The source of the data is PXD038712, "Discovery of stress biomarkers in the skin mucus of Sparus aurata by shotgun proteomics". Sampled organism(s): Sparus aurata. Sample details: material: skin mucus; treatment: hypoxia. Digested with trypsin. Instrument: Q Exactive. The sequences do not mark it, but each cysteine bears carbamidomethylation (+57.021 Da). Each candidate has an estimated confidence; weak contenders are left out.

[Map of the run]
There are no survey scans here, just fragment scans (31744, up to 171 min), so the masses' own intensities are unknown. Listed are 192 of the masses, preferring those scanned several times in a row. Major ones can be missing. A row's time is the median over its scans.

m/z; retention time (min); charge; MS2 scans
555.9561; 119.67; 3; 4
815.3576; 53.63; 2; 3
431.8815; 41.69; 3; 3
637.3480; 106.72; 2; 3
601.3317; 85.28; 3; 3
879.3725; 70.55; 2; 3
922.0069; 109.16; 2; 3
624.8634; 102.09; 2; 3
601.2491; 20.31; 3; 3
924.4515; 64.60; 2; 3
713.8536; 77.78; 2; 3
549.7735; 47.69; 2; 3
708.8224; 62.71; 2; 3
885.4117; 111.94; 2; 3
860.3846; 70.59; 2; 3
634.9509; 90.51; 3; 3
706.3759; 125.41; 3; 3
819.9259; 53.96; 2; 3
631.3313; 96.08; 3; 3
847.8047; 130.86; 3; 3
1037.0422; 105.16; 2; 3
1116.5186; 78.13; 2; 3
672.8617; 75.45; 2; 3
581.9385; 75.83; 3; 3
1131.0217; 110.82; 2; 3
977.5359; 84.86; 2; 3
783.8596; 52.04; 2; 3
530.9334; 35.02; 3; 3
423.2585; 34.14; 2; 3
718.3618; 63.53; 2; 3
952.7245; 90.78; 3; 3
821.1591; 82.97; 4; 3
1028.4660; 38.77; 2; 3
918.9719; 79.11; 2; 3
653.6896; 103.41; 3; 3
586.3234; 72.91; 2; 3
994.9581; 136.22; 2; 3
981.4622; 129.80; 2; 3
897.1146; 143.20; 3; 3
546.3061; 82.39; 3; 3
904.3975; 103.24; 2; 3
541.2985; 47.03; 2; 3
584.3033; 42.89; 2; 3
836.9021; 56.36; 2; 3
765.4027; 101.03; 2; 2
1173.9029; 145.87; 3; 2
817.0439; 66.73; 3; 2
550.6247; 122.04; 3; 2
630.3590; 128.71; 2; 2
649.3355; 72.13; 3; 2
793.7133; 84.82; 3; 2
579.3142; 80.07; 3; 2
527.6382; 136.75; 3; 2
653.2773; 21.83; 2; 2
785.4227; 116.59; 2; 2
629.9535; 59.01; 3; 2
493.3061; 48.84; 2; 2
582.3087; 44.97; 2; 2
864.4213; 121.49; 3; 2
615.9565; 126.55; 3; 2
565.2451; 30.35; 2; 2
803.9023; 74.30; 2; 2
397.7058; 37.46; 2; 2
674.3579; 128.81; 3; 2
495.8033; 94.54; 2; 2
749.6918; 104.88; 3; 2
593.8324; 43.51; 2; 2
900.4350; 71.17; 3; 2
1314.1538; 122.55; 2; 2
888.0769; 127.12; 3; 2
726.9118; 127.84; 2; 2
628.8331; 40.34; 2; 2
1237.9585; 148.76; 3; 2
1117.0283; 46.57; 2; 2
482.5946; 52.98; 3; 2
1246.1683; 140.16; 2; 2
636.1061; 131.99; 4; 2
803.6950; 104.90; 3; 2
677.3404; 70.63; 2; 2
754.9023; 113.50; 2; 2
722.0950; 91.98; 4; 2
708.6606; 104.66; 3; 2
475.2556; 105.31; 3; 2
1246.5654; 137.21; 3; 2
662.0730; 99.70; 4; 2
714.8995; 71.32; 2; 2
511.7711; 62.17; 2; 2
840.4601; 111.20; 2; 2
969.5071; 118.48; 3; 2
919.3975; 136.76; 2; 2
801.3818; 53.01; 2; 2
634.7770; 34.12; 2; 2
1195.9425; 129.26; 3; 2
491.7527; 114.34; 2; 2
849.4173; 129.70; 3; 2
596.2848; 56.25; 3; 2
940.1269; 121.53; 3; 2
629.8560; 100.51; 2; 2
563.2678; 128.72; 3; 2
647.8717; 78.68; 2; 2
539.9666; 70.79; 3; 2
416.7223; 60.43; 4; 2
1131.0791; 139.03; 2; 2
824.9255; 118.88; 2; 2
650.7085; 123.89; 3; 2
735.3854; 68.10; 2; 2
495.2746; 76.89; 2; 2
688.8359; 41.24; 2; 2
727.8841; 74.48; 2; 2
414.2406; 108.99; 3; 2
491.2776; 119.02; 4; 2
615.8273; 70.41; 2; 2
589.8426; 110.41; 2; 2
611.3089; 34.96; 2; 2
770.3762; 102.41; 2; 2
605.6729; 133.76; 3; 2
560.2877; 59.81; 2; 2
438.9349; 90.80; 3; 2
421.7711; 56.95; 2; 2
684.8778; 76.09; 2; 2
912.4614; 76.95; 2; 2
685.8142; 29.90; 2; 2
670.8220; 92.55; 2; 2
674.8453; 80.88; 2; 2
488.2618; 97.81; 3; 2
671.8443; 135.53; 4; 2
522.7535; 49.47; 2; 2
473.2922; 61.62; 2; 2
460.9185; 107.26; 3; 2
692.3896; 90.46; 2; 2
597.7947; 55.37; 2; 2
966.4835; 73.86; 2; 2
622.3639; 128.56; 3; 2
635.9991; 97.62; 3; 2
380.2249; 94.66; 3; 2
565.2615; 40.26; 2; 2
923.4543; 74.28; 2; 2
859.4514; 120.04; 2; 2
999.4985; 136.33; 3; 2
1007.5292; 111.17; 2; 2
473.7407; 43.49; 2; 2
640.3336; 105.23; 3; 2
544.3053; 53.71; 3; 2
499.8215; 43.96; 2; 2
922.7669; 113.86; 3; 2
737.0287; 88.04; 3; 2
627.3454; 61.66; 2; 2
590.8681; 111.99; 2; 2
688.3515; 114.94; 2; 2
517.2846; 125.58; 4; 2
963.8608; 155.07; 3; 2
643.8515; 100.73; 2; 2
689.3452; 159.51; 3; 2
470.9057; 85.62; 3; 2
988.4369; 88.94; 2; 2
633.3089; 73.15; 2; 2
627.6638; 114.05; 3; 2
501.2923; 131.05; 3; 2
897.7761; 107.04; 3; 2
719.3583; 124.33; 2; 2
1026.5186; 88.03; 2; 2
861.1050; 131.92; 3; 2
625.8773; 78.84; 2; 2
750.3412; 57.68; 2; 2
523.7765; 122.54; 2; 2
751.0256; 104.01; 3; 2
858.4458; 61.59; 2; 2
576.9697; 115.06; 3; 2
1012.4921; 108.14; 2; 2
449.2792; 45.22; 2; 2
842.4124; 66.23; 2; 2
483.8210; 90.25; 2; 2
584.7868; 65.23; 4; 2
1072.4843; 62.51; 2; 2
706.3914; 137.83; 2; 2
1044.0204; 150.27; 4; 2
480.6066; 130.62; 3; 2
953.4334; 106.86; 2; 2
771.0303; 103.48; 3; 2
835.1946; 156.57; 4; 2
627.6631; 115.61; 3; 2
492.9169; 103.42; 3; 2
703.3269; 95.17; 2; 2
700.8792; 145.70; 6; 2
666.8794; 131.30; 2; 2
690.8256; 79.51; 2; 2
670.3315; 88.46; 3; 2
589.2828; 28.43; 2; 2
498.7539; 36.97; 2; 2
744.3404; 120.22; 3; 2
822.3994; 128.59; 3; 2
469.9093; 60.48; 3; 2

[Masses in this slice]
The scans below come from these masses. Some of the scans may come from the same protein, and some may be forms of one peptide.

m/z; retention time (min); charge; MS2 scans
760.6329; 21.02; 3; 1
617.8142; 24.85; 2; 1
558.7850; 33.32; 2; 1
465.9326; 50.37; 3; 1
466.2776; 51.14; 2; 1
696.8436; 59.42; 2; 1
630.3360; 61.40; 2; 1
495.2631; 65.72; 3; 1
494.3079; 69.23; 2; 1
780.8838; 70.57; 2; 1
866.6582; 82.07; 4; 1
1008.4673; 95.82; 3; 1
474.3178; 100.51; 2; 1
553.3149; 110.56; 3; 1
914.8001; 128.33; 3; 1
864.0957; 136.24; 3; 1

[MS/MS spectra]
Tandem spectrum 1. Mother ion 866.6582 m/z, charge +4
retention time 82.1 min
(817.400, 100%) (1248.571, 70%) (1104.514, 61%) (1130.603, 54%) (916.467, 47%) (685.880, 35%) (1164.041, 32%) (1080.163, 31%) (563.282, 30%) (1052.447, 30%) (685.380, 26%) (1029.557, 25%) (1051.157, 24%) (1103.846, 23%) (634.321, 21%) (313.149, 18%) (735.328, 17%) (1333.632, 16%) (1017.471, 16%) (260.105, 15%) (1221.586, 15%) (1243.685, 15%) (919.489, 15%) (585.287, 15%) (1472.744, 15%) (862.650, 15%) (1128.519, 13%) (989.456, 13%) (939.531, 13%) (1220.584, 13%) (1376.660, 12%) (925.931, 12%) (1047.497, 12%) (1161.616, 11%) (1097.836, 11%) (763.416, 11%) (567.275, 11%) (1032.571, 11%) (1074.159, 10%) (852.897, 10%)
Match: GPASTSNNASHIAYLESHSYKPVSTEEMEQAK
Probability correct: 0.90
Not ruled out: none in contention
Source protein: Cell division cycle 5-like protein (CDC5L, A0A671VPG4)
Assigned peaks:
(817.400, 100%) [none] (1248.571, 70%) [y11] (1104.514, 61%) [none] (1130.603, 54%) [none] (916.467, 47%) [none] (685.880, 35%) [none] (1164.041, 32%) [y20^2] (1080.163, 31%) [y29^3] (563.282, 30%) [none] (1052.447, 30%) [y9] (685.380, 26%) [none] (1029.557, 25%) [none] (1051.157, 24%) [y28^3] (1103.846, 23%) [y30^3] (634.321, 21%) [none] (313.149, 18%) [b4] (735.328, 17%) [y6] (1333.632, 16%) [none] (1017.471, 16%) [y27^3] (260.105, 15%) [none] (1221.586, 15%) [none] (1243.685, 15%) [none] (919.489, 15%) [none] (585.287, 15%) [none] (1472.744, 15%) [none] (862.650, 15%) [none] (1128.519, 13%) [y19^2] (989.456, 13%) [none] (939.531, 13%) [none] (1220.584, 13%) [y21^2] (1376.660, 12%) [y12] (925.931, 12%) [y16^2] (1047.497, 12%) [none] (1161.616, 11%) [none] (1097.836, 11%) [none] (763.416, 11%) [none] (567.275, 11%) [none] (1032.571, 11%) [none] (1074.159, 10%) [none] (852.897, 10%) [none]

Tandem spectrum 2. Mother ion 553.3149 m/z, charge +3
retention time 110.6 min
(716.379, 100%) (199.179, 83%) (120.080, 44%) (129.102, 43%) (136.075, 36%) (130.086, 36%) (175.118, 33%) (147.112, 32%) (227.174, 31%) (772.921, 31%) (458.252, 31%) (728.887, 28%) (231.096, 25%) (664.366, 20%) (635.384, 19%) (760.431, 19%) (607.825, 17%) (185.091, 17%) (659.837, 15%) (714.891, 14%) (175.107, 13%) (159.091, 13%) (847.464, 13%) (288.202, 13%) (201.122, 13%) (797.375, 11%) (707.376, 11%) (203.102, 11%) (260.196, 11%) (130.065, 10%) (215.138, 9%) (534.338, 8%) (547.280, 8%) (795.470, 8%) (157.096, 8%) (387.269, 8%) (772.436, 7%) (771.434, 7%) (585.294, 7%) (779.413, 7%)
Match: LLLARDEPDTFLVR
Probability correct: 0.99
Not ruled out: none in contention
Source protein: protein-tyrosine-phosphatase (PTPN6, A0A671WLW3)
Assigned peaks:
(716.379, 100%) [y12^2] (199.179, 83%) [a2] (120.080, 44%) [imm(F)] (129.102, 43%) [none] (136.075, 36%) [none] (130.086, 36%) [none] (175.118, 33%) [y1] (147.112, 32%) [none] (227.174, 31%) [b2] (772.921, 31%) [y13^2] (458.252, 31%) [none] (728.887, 28%) [none] (231.096, 25%) [none] (664.366, 20%) [none] (635.384, 19%) [y5] (760.431, 19%) [none] (607.825, 17%) [none] (185.091, 17%) [none] (659.837, 15%) [y11^2] (714.891, 14%) [none] (175.107, 13%) [none] (159.091, 13%) [none] (847.464, 13%) [y7] (288.202, 13%) [none] (201.122, 13%) [none] (797.375, 11%) [none] (707.376, 11%) [y12-H2O^2] (203.102, 11%) [none] (260.196, 11%) [none] (130.065, 10%) [none] (215.138, 9%) [none] (534.338, 8%) [y4] (547.280, 8%) [none] (795.470, 8%) [none] (157.096, 8%) [none] (387.269, 8%) [y3] (772.436, 7%) [none] (771.434, 7%) [none] (585.294, 7%) [none] (779.413, 7%) [none]

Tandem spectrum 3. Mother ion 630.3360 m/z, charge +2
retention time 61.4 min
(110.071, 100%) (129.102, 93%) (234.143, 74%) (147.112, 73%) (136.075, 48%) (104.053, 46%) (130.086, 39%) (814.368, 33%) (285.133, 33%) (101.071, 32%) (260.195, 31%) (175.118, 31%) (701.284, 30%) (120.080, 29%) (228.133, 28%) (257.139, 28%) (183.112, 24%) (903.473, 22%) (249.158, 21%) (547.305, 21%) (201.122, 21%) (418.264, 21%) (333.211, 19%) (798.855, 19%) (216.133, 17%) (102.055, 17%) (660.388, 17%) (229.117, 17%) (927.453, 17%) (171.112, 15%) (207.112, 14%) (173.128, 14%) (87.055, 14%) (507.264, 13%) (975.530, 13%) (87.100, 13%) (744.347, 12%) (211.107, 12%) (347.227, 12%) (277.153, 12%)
Match: HFEATDIIVSK
Probability correct: 0.99
Not ruled out: none in contention
Source protein: Eukaryotic translation initiation factor 5B (eif5b, A0A671UB71)
Assigned peaks:
(110.071, 100%) [imm(H)] (129.102, 93%) [y1-H2O] (234.143, 74%) [y2] (147.112, 73%) [y1] (136.075, 48%) [none] (104.053, 46%) [none] (130.086, 39%) [y1-NH3] (814.368, 33%) [b7] (285.133, 33%) [b2] (101.071, 32%) [none] (260.195, 31%) [none] (175.118, 31%) [none] (701.284, 30%) [b6] (120.080, 29%) [imm(F)] (228.133, 28%) [none] (257.139, 28%) [a2] (183.112, 24%) [none] (903.473, 22%) [none] (249.158, 21%) [none] (547.305, 21%) [none] (201.122, 21%) [int DI-CO] (418.264, 21%) [none] (333.211, 19%) [y3] (798.855, 19%) [none] (216.133, 17%) [y2-H2O] (102.055, 17%) [imm(E)] (660.388, 17%) [none] (229.117, 17%) [int DI] (927.453, 17%) [b8] (171.112, 15%) [none] (207.112, 14%) [none] (173.128, 14%) [none] (87.055, 14%) [none] (507.264, 13%) [none] (975.530, 13%) [y9] (87.100, 13%) [none] (744.347, 12%) [none] (211.107, 12%) [none] (347.227, 12%) [none] (277.153, 12%) [none]

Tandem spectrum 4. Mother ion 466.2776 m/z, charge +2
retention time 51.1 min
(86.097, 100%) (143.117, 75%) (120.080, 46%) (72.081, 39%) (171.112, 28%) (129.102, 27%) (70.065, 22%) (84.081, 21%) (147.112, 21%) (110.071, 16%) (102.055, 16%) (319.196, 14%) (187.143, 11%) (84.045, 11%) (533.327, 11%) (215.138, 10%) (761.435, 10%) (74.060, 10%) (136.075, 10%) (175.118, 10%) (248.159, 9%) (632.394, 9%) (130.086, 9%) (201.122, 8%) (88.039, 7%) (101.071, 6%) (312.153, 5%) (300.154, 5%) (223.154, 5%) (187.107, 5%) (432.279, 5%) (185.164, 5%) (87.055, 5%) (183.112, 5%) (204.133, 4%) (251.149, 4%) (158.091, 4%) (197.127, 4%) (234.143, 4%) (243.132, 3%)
Match: GLEVTIATK
Probability correct: 0.99
Not ruled out: none in contention
Source protein: Glutathione reductase (GSR, A0A671XW88)
Assigned peaks:
(86.097, 100%) [imm(L/I)] (143.117, 75%) [a2] (120.080, 46%) [none] (72.081, 39%) [imm(V)] (171.112, 28%) [b2] (129.102, 27%) [y1-H2O] (70.065, 22%) [none] (84.081, 21%) [imm(K-NH3)] (147.112, 21%) [y1] (110.071, 16%) [none] (102.055, 16%) [imm(E)] (319.196, 14%) [y3] (187.143, 11%) [int TI-CO] (84.045, 11%) [imm(E-H2O)] (533.327, 11%) [y5] (215.138, 10%) [int TI] (761.435, 10%) [y7] (74.060, 10%) [imm(T)] (136.075, 10%) [none] (175.118, 10%) [none] (248.159, 9%) [y2] (632.394, 9%) [y6] (130.086, 9%) [y1-NH3] (201.122, 8%) [int VT] (88.039, 7%) [none] (101.071, 6%) [none] (312.153, 5%) [none] (300.154, 5%) [b3] (223.154, 5%) [none] (187.107, 5%) [none] (432.279, 5%) [y4] (185.164, 5%) [none] (87.055, 5%) [none] (183.112, 5%) [int VT-H2O] (204.133, 4%) [none] (251.149, 4%) [none] (158.091, 4%) [none] (197.127, 4%) [int TI-H2O] (234.143, 4%) [none] (243.132, 3%) [int LE]

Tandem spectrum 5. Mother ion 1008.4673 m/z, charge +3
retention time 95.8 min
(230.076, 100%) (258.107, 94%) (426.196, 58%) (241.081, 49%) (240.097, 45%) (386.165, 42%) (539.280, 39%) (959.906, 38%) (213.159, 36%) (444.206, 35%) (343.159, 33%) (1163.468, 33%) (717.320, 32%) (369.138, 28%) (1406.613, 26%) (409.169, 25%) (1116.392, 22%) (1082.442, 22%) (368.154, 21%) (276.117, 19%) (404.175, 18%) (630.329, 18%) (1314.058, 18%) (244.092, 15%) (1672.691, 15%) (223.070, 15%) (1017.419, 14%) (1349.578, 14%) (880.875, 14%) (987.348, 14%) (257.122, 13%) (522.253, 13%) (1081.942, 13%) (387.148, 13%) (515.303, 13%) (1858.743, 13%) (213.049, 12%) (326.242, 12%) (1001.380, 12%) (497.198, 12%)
Match: LVIASTLYEDGTPDDGEYNPQDDRPSR
Probability correct: 0.90
Not ruled out: none in contention
Source protein: DNA-directed RNA polymerases I, II, and III subunit RPABC3 (POLR2H, A0A671Z3T2)
Assigned peaks:
(230.076, 100%) [none] (258.107, 94%) [none] (426.196, 58%) [none] (241.081, 49%) [none] (240.097, 45%) [none] (386.165, 42%) [none] (539.280, 39%) [none] (959.906, 38%) [y17^2] (213.159, 36%) [b2] (444.206, 35%) [none] (343.159, 33%) [none] (1163.468, 33%) [y20^2] (717.320, 32%) [y12^2] (369.138, 28%) [none] (1406.613, 26%) [none] (409.169, 25%) [none] (1116.392, 22%) [none] (1082.442, 22%) [y19^2 13C] (368.154, 21%) [none] (276.117, 19%) [none] (404.175, 18%) [none] (630.329, 18%) [y5] (1314.058, 18%) [y23^2] (244.092, 15%) [none] (1672.691, 15%) [none] (223.070, 15%) [none] (1017.419, 14%) [y18^2] (1349.578, 14%) [y24^2] (880.875, 14%) [y15^2] (987.348, 14%) [none] (257.122, 13%) [none] (522.253, 13%) [none] (1081.942, 13%) [y19^2] (387.148, 13%) [none] (515.303, 13%) [y4] (1858.743, 13%) [none] (213.049, 12%) [none] (326.242, 12%) [b3] (1001.380, 12%) [none] (497.198, 12%) [none]

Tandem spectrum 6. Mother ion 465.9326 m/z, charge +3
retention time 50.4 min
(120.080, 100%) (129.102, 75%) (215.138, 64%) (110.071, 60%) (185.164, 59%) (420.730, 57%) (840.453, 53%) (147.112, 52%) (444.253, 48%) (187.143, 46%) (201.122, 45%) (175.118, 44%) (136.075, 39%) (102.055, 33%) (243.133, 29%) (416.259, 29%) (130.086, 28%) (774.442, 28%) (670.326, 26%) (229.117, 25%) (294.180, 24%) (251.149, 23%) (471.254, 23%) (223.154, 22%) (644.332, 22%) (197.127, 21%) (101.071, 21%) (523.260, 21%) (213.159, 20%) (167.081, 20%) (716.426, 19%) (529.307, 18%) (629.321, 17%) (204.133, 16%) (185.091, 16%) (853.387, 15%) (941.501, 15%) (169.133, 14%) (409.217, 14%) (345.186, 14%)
Match: VLEITPVDEPKR
Probability correct: 0.99
Not ruled out: none in contention
Source protein: protein-tyrosine-phosphatase (PTPN6, A0A671WLW3)
Assigned peaks:
(120.080, 100%) [none] (129.102, 75%) [none] (215.138, 64%) [none] (110.071, 60%) [none] (185.164, 59%) [a2] (420.730, 57%) [y7^2] (840.453, 53%) [y7] (147.112, 52%) [none] (444.253, 48%) [none] (187.143, 46%) [none] (201.122, 45%) [none] (175.118, 44%) [y1] (136.075, 39%) [none] (102.055, 33%) [imm(E)] (243.133, 29%) [none] (416.259, 29%) [none] (130.086, 28%) [none] (774.442, 28%) [none] (670.326, 26%) [none] (229.117, 25%) [none] (294.180, 24%) [none] (251.149, 23%) [none] (471.254, 23%) [y8^2] (223.154, 22%) [none] (644.332, 22%) [y5] (197.127, 21%) [none] (101.071, 21%) [none] (523.260, 21%) [none] (213.159, 20%) [b2] (167.081, 20%) [none] (716.426, 19%) [none] (529.307, 18%) [y4] (629.321, 17%) [none] (204.133, 16%) [none] (185.091, 16%) [none] (853.387, 15%) [none] (941.501, 15%) [y8] (169.133, 14%) [none] (409.217, 14%) [none] (345.186, 14%) [none]

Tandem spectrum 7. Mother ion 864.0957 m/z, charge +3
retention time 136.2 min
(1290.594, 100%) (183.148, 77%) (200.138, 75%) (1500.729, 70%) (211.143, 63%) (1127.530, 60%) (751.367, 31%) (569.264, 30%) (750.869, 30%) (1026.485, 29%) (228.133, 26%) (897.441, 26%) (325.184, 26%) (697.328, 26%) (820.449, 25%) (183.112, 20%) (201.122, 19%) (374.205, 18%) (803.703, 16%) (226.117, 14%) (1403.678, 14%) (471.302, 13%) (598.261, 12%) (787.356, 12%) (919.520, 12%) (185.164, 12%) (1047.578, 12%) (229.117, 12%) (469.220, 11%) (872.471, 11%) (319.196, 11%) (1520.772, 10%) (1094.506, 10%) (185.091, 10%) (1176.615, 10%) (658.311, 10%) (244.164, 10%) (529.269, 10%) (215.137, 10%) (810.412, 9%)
Match: SASSHVPLTFDSNAEQVTTWLTAK
Probability correct: 0.90
Not ruled out: none in contention
Source protein: Epidermal growth factor receptor kinase substrate 8-like protein 2 (EPS8L2, A0A671W9C0)
Assigned peaks:
(1290.594, 100%) [none] (183.148, 77%) [none] (200.138, 75%) [y2-H2O] (1500.729, 70%) [none] (211.143, 63%) [none] (1127.530, 60%) [b21-H2O^2] (751.367, 31%) [none] (569.264, 30%) [b6] (750.869, 30%) [none] (1026.485, 29%) [none] (228.133, 26%) [none] (897.441, 26%) [y16-H2O^2] (325.184, 26%) [none] (697.328, 26%) [none] (820.449, 25%) [y7] (183.112, 20%) [none] (201.122, 19%) [y2-NH3] (374.205, 18%) [none] (803.703, 16%) [none] (226.117, 14%) [none] (1403.678, 14%) [none] (471.302, 13%) [none] (598.261, 12%) [none] (787.356, 12%) [none] (919.520, 12%) [y8] (185.164, 12%) [none] (1047.578, 12%) [y9] (229.117, 12%) [none] (469.220, 11%) [none] (872.471, 11%) [none] (319.196, 11%) [y3] (1520.772, 10%) [none] (1094.506, 10%) [none] (185.091, 10%) [none] (1176.615, 10%) [y10] (658.311, 10%) [none] (244.164, 10%) [none] (529.269, 10%) [none] (215.137, 10%) [none] (810.412, 9%) [none]

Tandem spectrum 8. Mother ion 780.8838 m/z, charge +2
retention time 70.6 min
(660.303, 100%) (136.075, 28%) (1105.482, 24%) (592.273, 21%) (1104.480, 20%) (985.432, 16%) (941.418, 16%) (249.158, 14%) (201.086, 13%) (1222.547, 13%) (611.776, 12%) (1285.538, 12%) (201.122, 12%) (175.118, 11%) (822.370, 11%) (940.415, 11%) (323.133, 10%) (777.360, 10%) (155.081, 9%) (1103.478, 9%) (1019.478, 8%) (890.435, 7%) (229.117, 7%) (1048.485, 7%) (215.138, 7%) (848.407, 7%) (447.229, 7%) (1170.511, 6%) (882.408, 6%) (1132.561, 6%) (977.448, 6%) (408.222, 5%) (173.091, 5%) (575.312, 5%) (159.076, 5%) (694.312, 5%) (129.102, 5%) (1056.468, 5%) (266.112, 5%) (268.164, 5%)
Match: EVAELEANLPSTCK
Probability correct: 0.90
Not ruled out: none in contention
Source protein: E2 NEDD8-conjugating enzyme (UBE2F, A0A671VSX2)
Assigned peaks:
(660.303, 100%) [none] (136.075, 28%) [none] (1105.482, 24%) [none] (592.273, 21%) [y5] (1104.480, 20%) [none] (985.432, 16%) [none] (941.418, 16%) [none] (249.158, 14%) [none] (201.086, 13%) [none] (1222.547, 13%) [none] (611.776, 12%) [none] (1285.538, 12%) [none] (201.122, 12%) [a2] (175.118, 11%) [none] (822.370, 11%) [none] (940.415, 11%) [none] (323.133, 10%) [none] (777.360, 10%) [none] (155.081, 9%) [none] (1103.478, 9%) [none] (1019.478, 8%) [y9] (890.435, 7%) [y8] (229.117, 7%) [b2] (1048.485, 7%) [none] (215.138, 7%) [none] (848.407, 7%) [none] (447.229, 7%) [none] (1170.511, 6%) [none] (882.408, 6%) [none] (1132.561, 6%) [y10] (977.448, 6%) [none] (408.222, 5%) [none] (173.091, 5%) [none] (575.312, 5%) [none] (159.076, 5%) [none] (694.312, 5%) [none] (129.102, 5%) [y1-H2O] (1056.468, 5%) [none] (266.112, 5%) [none] (268.164, 5%) [none]
Another precursor seems to contribute: YLDNAYQQDEFR, charge 2, m/z 781.35; its peaks: y1 = 175.118; y5 = 694.312; y6 = 822.370; y7 = 985.432; y8 = 1056.468; y9 = 1170.511; y10 = 1285.538

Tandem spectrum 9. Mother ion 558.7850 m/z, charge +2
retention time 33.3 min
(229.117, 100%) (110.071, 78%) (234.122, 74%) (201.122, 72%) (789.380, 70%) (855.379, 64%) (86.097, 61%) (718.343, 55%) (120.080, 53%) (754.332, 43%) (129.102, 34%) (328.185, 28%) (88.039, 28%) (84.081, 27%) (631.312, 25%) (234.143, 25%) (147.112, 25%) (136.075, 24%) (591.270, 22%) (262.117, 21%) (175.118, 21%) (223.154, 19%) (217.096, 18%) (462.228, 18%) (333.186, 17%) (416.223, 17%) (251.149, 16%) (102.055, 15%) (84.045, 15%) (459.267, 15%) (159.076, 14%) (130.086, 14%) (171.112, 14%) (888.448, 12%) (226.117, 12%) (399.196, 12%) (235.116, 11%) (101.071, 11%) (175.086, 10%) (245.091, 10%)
Match: DLVASAGSPGSR
Probability correct: 0.99
Not ruled out: none in contention
Source protein: EMAP like 3 (EML3, A0A671X4D2)
Assigned peaks:
(229.117, 100%) [b2] (110.071, 78%) [none] (234.122, 74%) [none] (201.122, 72%) [a2] (789.380, 70%) [y9] (855.379, 64%) [none] (86.097, 61%) [imm(L/I)] (718.343, 55%) [y8] (120.080, 53%) [none] (754.332, 43%) [none] (129.102, 34%) [none] (328.185, 28%) [b3] (88.039, 28%) [a1] (84.081, 27%) [none] (631.312, 25%) [y7] (234.143, 25%) [none] (147.112, 25%) [none] (136.075, 24%) [none] (591.270, 22%) [none] (262.117, 21%) [none] (175.118, 21%) [y1] (223.154, 19%) [none] (217.096, 18%) [none] (462.228, 18%) [none] (333.186, 17%) [none] (416.223, 17%) [y4] (251.149, 16%) [none] (102.055, 15%) [none] (84.045, 15%) [none] (459.267, 15%) [none] (159.076, 14%) [int AS] (130.086, 14%) [none] (171.112, 14%) [int VA] (888.448, 12%) [y10] (226.117, 12%) [none] (399.196, 12%) [y4-NH3] (235.116, 11%) [none] (101.071, 11%) [none] (175.086, 10%) [none] (245.091, 10%) [none]
Another precursor seems to contribute: NFTYEEGTR, charge 2, m/z 558.75; its peaks: b2 = 262.117; y3 = 333.186; y4 = 462.228; y5 = 591.270; y6 = 754.332; y7 = 855.379

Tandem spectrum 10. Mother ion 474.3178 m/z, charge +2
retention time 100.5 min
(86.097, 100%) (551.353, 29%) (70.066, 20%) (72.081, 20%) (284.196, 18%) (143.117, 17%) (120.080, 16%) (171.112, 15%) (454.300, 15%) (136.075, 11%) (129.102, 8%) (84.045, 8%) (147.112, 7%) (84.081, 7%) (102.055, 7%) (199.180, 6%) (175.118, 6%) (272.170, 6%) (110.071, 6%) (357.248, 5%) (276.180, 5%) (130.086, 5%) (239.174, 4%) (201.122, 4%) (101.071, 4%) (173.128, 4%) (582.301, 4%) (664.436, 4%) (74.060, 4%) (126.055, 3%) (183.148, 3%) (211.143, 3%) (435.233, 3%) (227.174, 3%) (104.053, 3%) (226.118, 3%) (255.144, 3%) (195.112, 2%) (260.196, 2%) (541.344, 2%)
Match: GLLLPPPLK
Probability correct: 0.99
Not ruled out: none in contention
Source protein: Eukaryotic translation initiation factor 5B (eif5b, A0A671UB71)
Assigned peaks:
(86.097, 100%) [imm(L/I)] (551.353, 29%) [y5] (70.066, 20%) [imm(P)] (72.081, 20%) [none] (284.196, 18%) [b3] (143.117, 17%) [a2] (120.080, 16%) [none] (171.112, 15%) [b2] (454.300, 15%) [y4] (136.075, 11%) [none] (129.102, 8%) [y1-H2O] (84.045, 8%) [none] (147.112, 7%) [y1] (84.081, 7%) [imm(K-NH3)] (102.055, 7%) [none] (199.180, 6%) [int LL-CO] (175.118, 6%) [none] (272.170, 6%) [none] (110.071, 6%) [none] (357.248, 5%) [y3] (276.180, 5%) [y5^2] (130.086, 5%) [y1-NH3] (239.174, 4%) [none] (201.122, 4%) [none] (101.071, 4%) [none] (173.128, 4%) [none] (582.301, 4%) [none] (664.436, 4%) [y6] (74.060, 4%) [none] (126.055, 3%) [none] (183.148, 3%) [int LP-CO] (211.143, 3%) [int LP] (435.233, 3%) [none] (227.174, 3%) [int LL] (104.053, 3%) [none] (226.118, 3%) [none] (255.144, 3%) [none] (195.112, 2%) [int PP] (260.196, 2%) [y2] (541.344, 2%) [none]

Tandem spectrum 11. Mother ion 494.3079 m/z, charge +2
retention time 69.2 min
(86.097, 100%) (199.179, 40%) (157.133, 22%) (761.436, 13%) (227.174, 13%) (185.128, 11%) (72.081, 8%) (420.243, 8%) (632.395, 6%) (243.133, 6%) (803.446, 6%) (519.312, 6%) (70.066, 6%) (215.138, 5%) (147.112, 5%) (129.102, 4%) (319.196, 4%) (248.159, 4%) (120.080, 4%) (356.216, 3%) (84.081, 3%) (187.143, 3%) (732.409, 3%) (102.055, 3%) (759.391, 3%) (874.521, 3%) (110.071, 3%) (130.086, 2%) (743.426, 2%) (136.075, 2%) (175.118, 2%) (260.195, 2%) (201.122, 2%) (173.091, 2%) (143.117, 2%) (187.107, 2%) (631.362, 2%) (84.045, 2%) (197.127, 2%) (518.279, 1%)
Match: LLEIVTATK
Probability correct: 0.99
Not ruled out: none in contention
Source protein: Beta-hexosaminidase (HEXB, A0A671W3X0)
Assigned peaks:
(86.097, 100%) [imm(L/I)] (199.179, 40%) [a2] (157.133, 22%) [none] (761.436, 13%) [y7] (227.174, 13%) [b2] (185.128, 11%) [none] (72.081, 8%) [imm(V)] (420.243, 8%) [y4] (632.395, 6%) [y6] (243.133, 6%) [int LE] (803.446, 6%) [none] (519.312, 6%) [y5] (70.066, 6%) [none] (215.138, 5%) [int LE-CO] (147.112, 5%) [y1] (129.102, 4%) [y1-H2O] (319.196, 4%) [y3] (248.159, 4%) [y2] (120.080, 4%) [none] (356.216, 3%) [b3] (84.081, 3%) [imm(K-NH3)] (187.143, 3%) [none] (732.409, 3%) [none] (102.055, 3%) [imm(E)] (759.391, 3%) [none] (874.521, 3%) [y8] (110.071, 3%) [none] (130.086, 2%) [y1-NH3] (743.426, 2%) [y7-H2O] (136.075, 2%) [none] (175.118, 2%) [none] (260.195, 2%) [none] (201.122, 2%) [int VT] (173.091, 2%) [int TA] (143.117, 2%) [none] (187.107, 2%) [none] (631.362, 2%) [none] (84.045, 2%) [imm(E-H2O)] (197.127, 2%) [none] (518.279, 1%) [none]

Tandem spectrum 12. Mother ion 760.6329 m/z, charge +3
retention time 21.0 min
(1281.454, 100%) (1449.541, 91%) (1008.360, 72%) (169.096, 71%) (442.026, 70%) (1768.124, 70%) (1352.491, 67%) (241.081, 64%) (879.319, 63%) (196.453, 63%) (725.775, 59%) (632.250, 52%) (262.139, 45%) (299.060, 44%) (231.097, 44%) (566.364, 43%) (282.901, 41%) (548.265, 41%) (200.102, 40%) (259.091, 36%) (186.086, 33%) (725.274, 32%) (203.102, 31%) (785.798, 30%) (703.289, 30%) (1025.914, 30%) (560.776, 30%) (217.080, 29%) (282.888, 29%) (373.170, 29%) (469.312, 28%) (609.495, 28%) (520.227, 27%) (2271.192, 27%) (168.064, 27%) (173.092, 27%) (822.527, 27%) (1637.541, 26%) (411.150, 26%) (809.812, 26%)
Match: EESTGQAQPAGSEEDEDEEDK
Probability correct: 0.99
Not ruled out: none in contention
Source protein: Eukaryotic translation initiation factor 5B (eif5b, A0A671UB71)
Assigned peaks:
(1281.454, 100%) [y11] (1449.541, 91%) [y13] (1008.360, 72%) [y8] (169.096, 71%) [int PA] (442.026, 70%) [none] (1768.124, 70%) [none] (1352.491, 67%) [y12] (241.081, 64%) [b2-H2O] (879.319, 63%) [y7] (196.453, 63%) [none] (725.775, 59%) [none] (632.250, 52%) [b6] (262.139, 45%) [y2] (299.060, 44%) [none] (231.097, 44%) [a2] (566.364, 43%) [none] (282.901, 41%) [none] (548.265, 41%) [none] (200.102, 40%) [int QA] (259.091, 36%) [b2] (186.086, 33%) [int GQ] (725.274, 32%) [y13^2] (203.102, 31%) [none] (785.798, 30%) [none] (703.289, 30%) [b7] (1025.914, 30%) [none] (560.776, 30%) [none] (217.080, 29%) [int ES] (282.888, 29%) [none] (373.170, 29%) [y3-H2O] (469.312, 28%) [none] (609.495, 28%) [none] (520.227, 27%) [y4] (2271.192, 27%) [none] (168.064, 27%) [none] (173.092, 27%) [none] (822.527, 27%) [none] (1637.541, 26%) [none] (411.150, 26%) [none] (809.812, 26%) [none]

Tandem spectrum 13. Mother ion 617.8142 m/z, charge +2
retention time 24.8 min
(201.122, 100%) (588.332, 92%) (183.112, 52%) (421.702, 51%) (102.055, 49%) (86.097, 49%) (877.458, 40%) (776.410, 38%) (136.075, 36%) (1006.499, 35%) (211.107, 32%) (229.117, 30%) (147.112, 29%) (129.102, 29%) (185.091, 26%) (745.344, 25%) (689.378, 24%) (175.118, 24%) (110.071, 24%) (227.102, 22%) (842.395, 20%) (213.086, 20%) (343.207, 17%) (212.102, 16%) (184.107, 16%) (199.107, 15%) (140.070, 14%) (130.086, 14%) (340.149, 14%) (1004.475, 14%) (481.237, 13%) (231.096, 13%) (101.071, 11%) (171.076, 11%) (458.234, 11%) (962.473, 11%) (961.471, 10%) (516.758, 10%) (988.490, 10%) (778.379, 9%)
Match: EVETSTPSSGLK
Probability correct: 0.99
Not ruled out: none in contention
Source protein: Filamin binding LIM protein 1 (FBLIM1, A0A671YM98)
Assigned peaks:
(201.122, 100%) [a2] (588.332, 92%) [y6] (183.112, 52%) [none] (421.702, 51%) [none] (102.055, 49%) [a1] (86.097, 49%) [imm(L/I)] (877.458, 40%) [y9] (776.410, 38%) [y8] (136.075, 36%) [none] (1006.499, 35%) [y10] (211.107, 32%) [b2-H2O] (229.117, 30%) [b2] (147.112, 29%) [y1] (129.102, 29%) [y1-H2O] (185.091, 26%) [int PS] (745.344, 25%) [none] (689.378, 24%) [y7] (175.118, 24%) [none] (110.071, 24%) [none] (227.102, 22%) [none] (842.395, 20%) [none] (213.086, 20%) [int ET-H2O] (343.207, 17%) [none] (212.102, 16%) [none] (184.107, 16%) [none] (199.107, 15%) [int TP] (140.070, 14%) [none] (130.086, 14%) [y1-NH3] (340.149, 14%) [b3-H2O] (1004.475, 14%) [none] (481.237, 13%) [none] (231.096, 13%) [int ET] (101.071, 11%) [none] (171.076, 11%) [none] (458.234, 11%) [none] (962.473, 11%) [none] (961.471, 10%) [none] (516.758, 10%) [none] (988.490, 10%) [y10-H2O] (778.379, 9%) [none]

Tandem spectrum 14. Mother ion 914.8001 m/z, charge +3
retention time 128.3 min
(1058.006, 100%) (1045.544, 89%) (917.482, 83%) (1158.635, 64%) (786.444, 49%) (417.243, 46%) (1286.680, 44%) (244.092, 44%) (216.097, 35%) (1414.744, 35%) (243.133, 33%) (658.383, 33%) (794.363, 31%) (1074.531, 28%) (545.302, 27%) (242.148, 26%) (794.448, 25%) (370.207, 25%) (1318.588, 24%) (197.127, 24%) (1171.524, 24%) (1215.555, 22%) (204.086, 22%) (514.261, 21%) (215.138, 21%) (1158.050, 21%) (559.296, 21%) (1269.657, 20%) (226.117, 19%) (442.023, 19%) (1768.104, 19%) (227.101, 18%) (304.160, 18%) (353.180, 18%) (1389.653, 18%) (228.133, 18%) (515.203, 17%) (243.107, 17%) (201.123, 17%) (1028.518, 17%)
Match: SAGGQLSSGPSASQLQQLQMQLQLER
Probability correct: 0.99
Not ruled out: none in contention
Source protein: RING-type E3 ubiquitin transferase (KCMF1, A0A671XPS7)
Assigned peaks:
(1058.006, 100%) [none] (1045.544, 89%) [y8] (917.482, 83%) [y7] (1158.635, 64%) [y9] (786.444, 49%) [y6] (417.243, 46%) [y3] (1286.680, 44%) [y10] (244.092, 44%) [none] (216.097, 35%) [b3] (1414.744, 35%) [y11] (243.133, 33%) [int LE] (658.383, 33%) [y5] (794.363, 31%) [none] (1074.531, 28%) [none] (545.302, 27%) [y4] (242.148, 26%) [int QL] (794.448, 25%) [none] (370.207, 25%) [int QLQ] (1318.588, 24%) [none] (197.127, 24%) [none] (1171.524, 24%) [none] (1215.555, 22%) [b14] (204.086, 22%) [none] (514.261, 21%) [b6] (215.138, 21%) [int LE-CO] (1158.050, 21%) [none] (559.296, 21%) [none] (1269.657, 20%) [y10-NH3] (226.117, 19%) [none] (442.023, 19%) [none] (1768.104, 19%) [none] (227.101, 18%) [none] (304.160, 18%) [y2] (353.180, 18%) [none] (1389.653, 18%) [none] (228.133, 18%) [none] (515.203, 17%) [none] (243.107, 17%) [int GGQ] (201.123, 17%) [int LS] (1028.518, 17%) [y8-NH3]

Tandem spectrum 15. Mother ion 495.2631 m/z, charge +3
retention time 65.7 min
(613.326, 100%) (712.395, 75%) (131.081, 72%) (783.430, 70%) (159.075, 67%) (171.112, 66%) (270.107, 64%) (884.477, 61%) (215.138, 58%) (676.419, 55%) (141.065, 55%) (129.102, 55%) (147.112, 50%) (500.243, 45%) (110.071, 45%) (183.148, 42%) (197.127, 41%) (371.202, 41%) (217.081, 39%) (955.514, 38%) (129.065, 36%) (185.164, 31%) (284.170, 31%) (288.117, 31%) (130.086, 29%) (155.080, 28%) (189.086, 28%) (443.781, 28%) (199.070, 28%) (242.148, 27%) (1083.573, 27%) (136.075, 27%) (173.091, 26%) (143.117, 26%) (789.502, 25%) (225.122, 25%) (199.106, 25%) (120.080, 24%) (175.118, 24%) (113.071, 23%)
Match: ASELGAATAVIESHK
Probability correct: 0.99
Not ruled out: none in contention
Source protein: Glutathione reductase (GSR, A0A671XW88)
Assigned peaks:
(613.326, 100%) [y5] (712.395, 75%) [y6] (131.081, 72%) [a2] (783.430, 70%) [y7] (159.075, 67%) [b2] (171.112, 66%) [int LG] (270.107, 64%) [b3-H2O] (884.477, 61%) [y8] (215.138, 58%) [none] (676.419, 55%) [none] (141.065, 55%) [b2-H2O] (129.102, 55%) [y1-H2O] (147.112, 50%) [y1] (500.243, 45%) [y4] (110.071, 45%) [imm(H)] (183.148, 42%) [none] (197.127, 41%) [none] (371.202, 41%) [y3] (217.081, 39%) [int SE] (955.514, 38%) [y9] (129.065, 36%) [int GA] (185.164, 31%) [none] (284.170, 31%) [y2] (288.117, 31%) [b3] (130.086, 29%) [y1-NH3] (155.080, 28%) [int AT-H2O] (189.086, 28%) [int SE-CO] (443.781, 28%) [none] (199.070, 28%) [int SE-H2O] (242.148, 27%) [int LGA] (1083.573, 27%) [y11] (136.075, 27%) [none] (173.091, 26%) [int AT] (143.117, 26%) [int LG-CO] (789.502, 25%) [none] (225.122, 25%) [none] (199.106, 25%) [none] (120.080, 24%) [none] (175.118, 24%) [none] (113.071, 23%) [none]

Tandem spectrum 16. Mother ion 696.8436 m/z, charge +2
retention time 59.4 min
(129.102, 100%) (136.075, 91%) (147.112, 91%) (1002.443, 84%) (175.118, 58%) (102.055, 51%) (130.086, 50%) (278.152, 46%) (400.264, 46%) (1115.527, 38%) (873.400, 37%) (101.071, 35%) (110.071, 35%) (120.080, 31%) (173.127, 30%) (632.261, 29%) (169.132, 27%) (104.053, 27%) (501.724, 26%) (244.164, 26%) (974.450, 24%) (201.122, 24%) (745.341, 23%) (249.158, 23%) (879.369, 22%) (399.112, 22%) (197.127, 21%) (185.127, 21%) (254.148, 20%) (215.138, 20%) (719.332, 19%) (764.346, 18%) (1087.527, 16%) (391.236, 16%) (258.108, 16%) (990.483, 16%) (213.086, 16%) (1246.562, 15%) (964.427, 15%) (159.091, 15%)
Match: SRGDSELQEIMK
Probability correct: 0.99
Not ruled out: none in contention
Source protein: Epidermal growth factor receptor kinase substrate 8-like protein 2 (EPS8L2, A0A671W9C0)
Assigned peaks:
(129.102, 100%) [y1-H2O] (136.075, 91%) [none] (147.112, 91%) [y1] (1002.443, 84%) [b9] (175.118, 58%) [none] (102.055, 51%) [imm(E)] (130.086, 50%) [y1-NH3] (278.152, 46%) [y2] (400.264, 46%) [none] (1115.527, 38%) [b10] (873.400, 37%) [b8] (101.071, 35%) [imm(Q)] (110.071, 35%) [none] (120.080, 31%) [none] (173.127, 30%) [none] (632.261, 29%) [b6] (169.132, 27%) [none] (104.053, 27%) [imm(M)] (501.724, 26%) [b9^2] (244.164, 26%) [none] (974.450, 24%) [a9] (201.122, 24%) [none] (745.341, 23%) [b7] (249.158, 23%) [none] (879.369, 22%) [none] (399.112, 22%) [none] (197.127, 21%) [none] (185.127, 21%) [none] (254.148, 20%) [none] (215.138, 20%) [none] (719.332, 19%) [none] (764.346, 18%) [none] (1087.527, 16%) [a10] (391.236, 16%) [y3] (258.108, 16%) [none] (990.483, 16%) [none] (213.086, 16%) [none] (1246.562, 15%) [b11] (964.427, 15%) [none] (159.091, 15%) [none]

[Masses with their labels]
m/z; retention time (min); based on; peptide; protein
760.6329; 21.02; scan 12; EESTGQAQPAGSEEDEDEEDK; eif5b
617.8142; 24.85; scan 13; EVETSTPSSGLK; FBLIM1
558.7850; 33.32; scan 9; DLVASAGSPGSR; EML3
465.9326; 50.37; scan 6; VLEITPVDEPKR; PTPN6
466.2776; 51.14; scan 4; GLEVTIATK; GSR
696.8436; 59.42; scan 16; SRGDSELQEIMK; EPS8L2
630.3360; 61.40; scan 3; HFEATDIIVSK; eif5b
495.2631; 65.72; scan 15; ASELGAATAVIESHK; GSR
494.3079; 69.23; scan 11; LLEIVTATK; HEXB
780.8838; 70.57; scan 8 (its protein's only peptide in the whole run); EVAELEANLPSTCK; UBE2F (rests on one peptide)
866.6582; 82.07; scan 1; GPASTSNNASHIAYLESHSYKPVSTEEMEQAK; CDC5L
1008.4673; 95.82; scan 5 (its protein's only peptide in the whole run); LVIASTLYEDGTPDDGEYNPQDDRPSR; POLR2H (rests on one peptide)
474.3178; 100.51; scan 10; GLLLPPPLK; eif5b
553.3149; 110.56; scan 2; LLLARDEPDTFLVR; PTPN6
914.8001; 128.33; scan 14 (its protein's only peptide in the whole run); SAGGQLSSGPSASQLQQLQMQLQLER; KCMF1 (rests on one peptide)
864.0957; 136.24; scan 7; SASSHVPLTFDSNAEQVTTWLTAK; EPS8L2

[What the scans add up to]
- Scans 2 and 6: 2 peptides of protein-tyrosine-phosphatase (PTPN6, A0A671WLW3). These scans cover residues 123-136 and 396-407 of its 582 residues.
- Scans 3, 10 and 12: 3 peptides of Eukaryotic translation initiation factor 5B (eif5b, A0A671UB71). These scans cover residues 340-360, 715-723 and 987-997 of its 1032 residues.
- Scans 4 and 15: 2 peptides of Glutathione reductase (GSR, A0A671XW88). These scans cover residues 95-109 and 316-324 of its 537 residues.
- Scans 7 and 16: 2 peptides of Epidermal growth factor receptor kinase substrate 8-like protein 2 (EPS8L2, A0A671W9C0). These scans cover residues 592-615 and 666-677 of its 689 residues.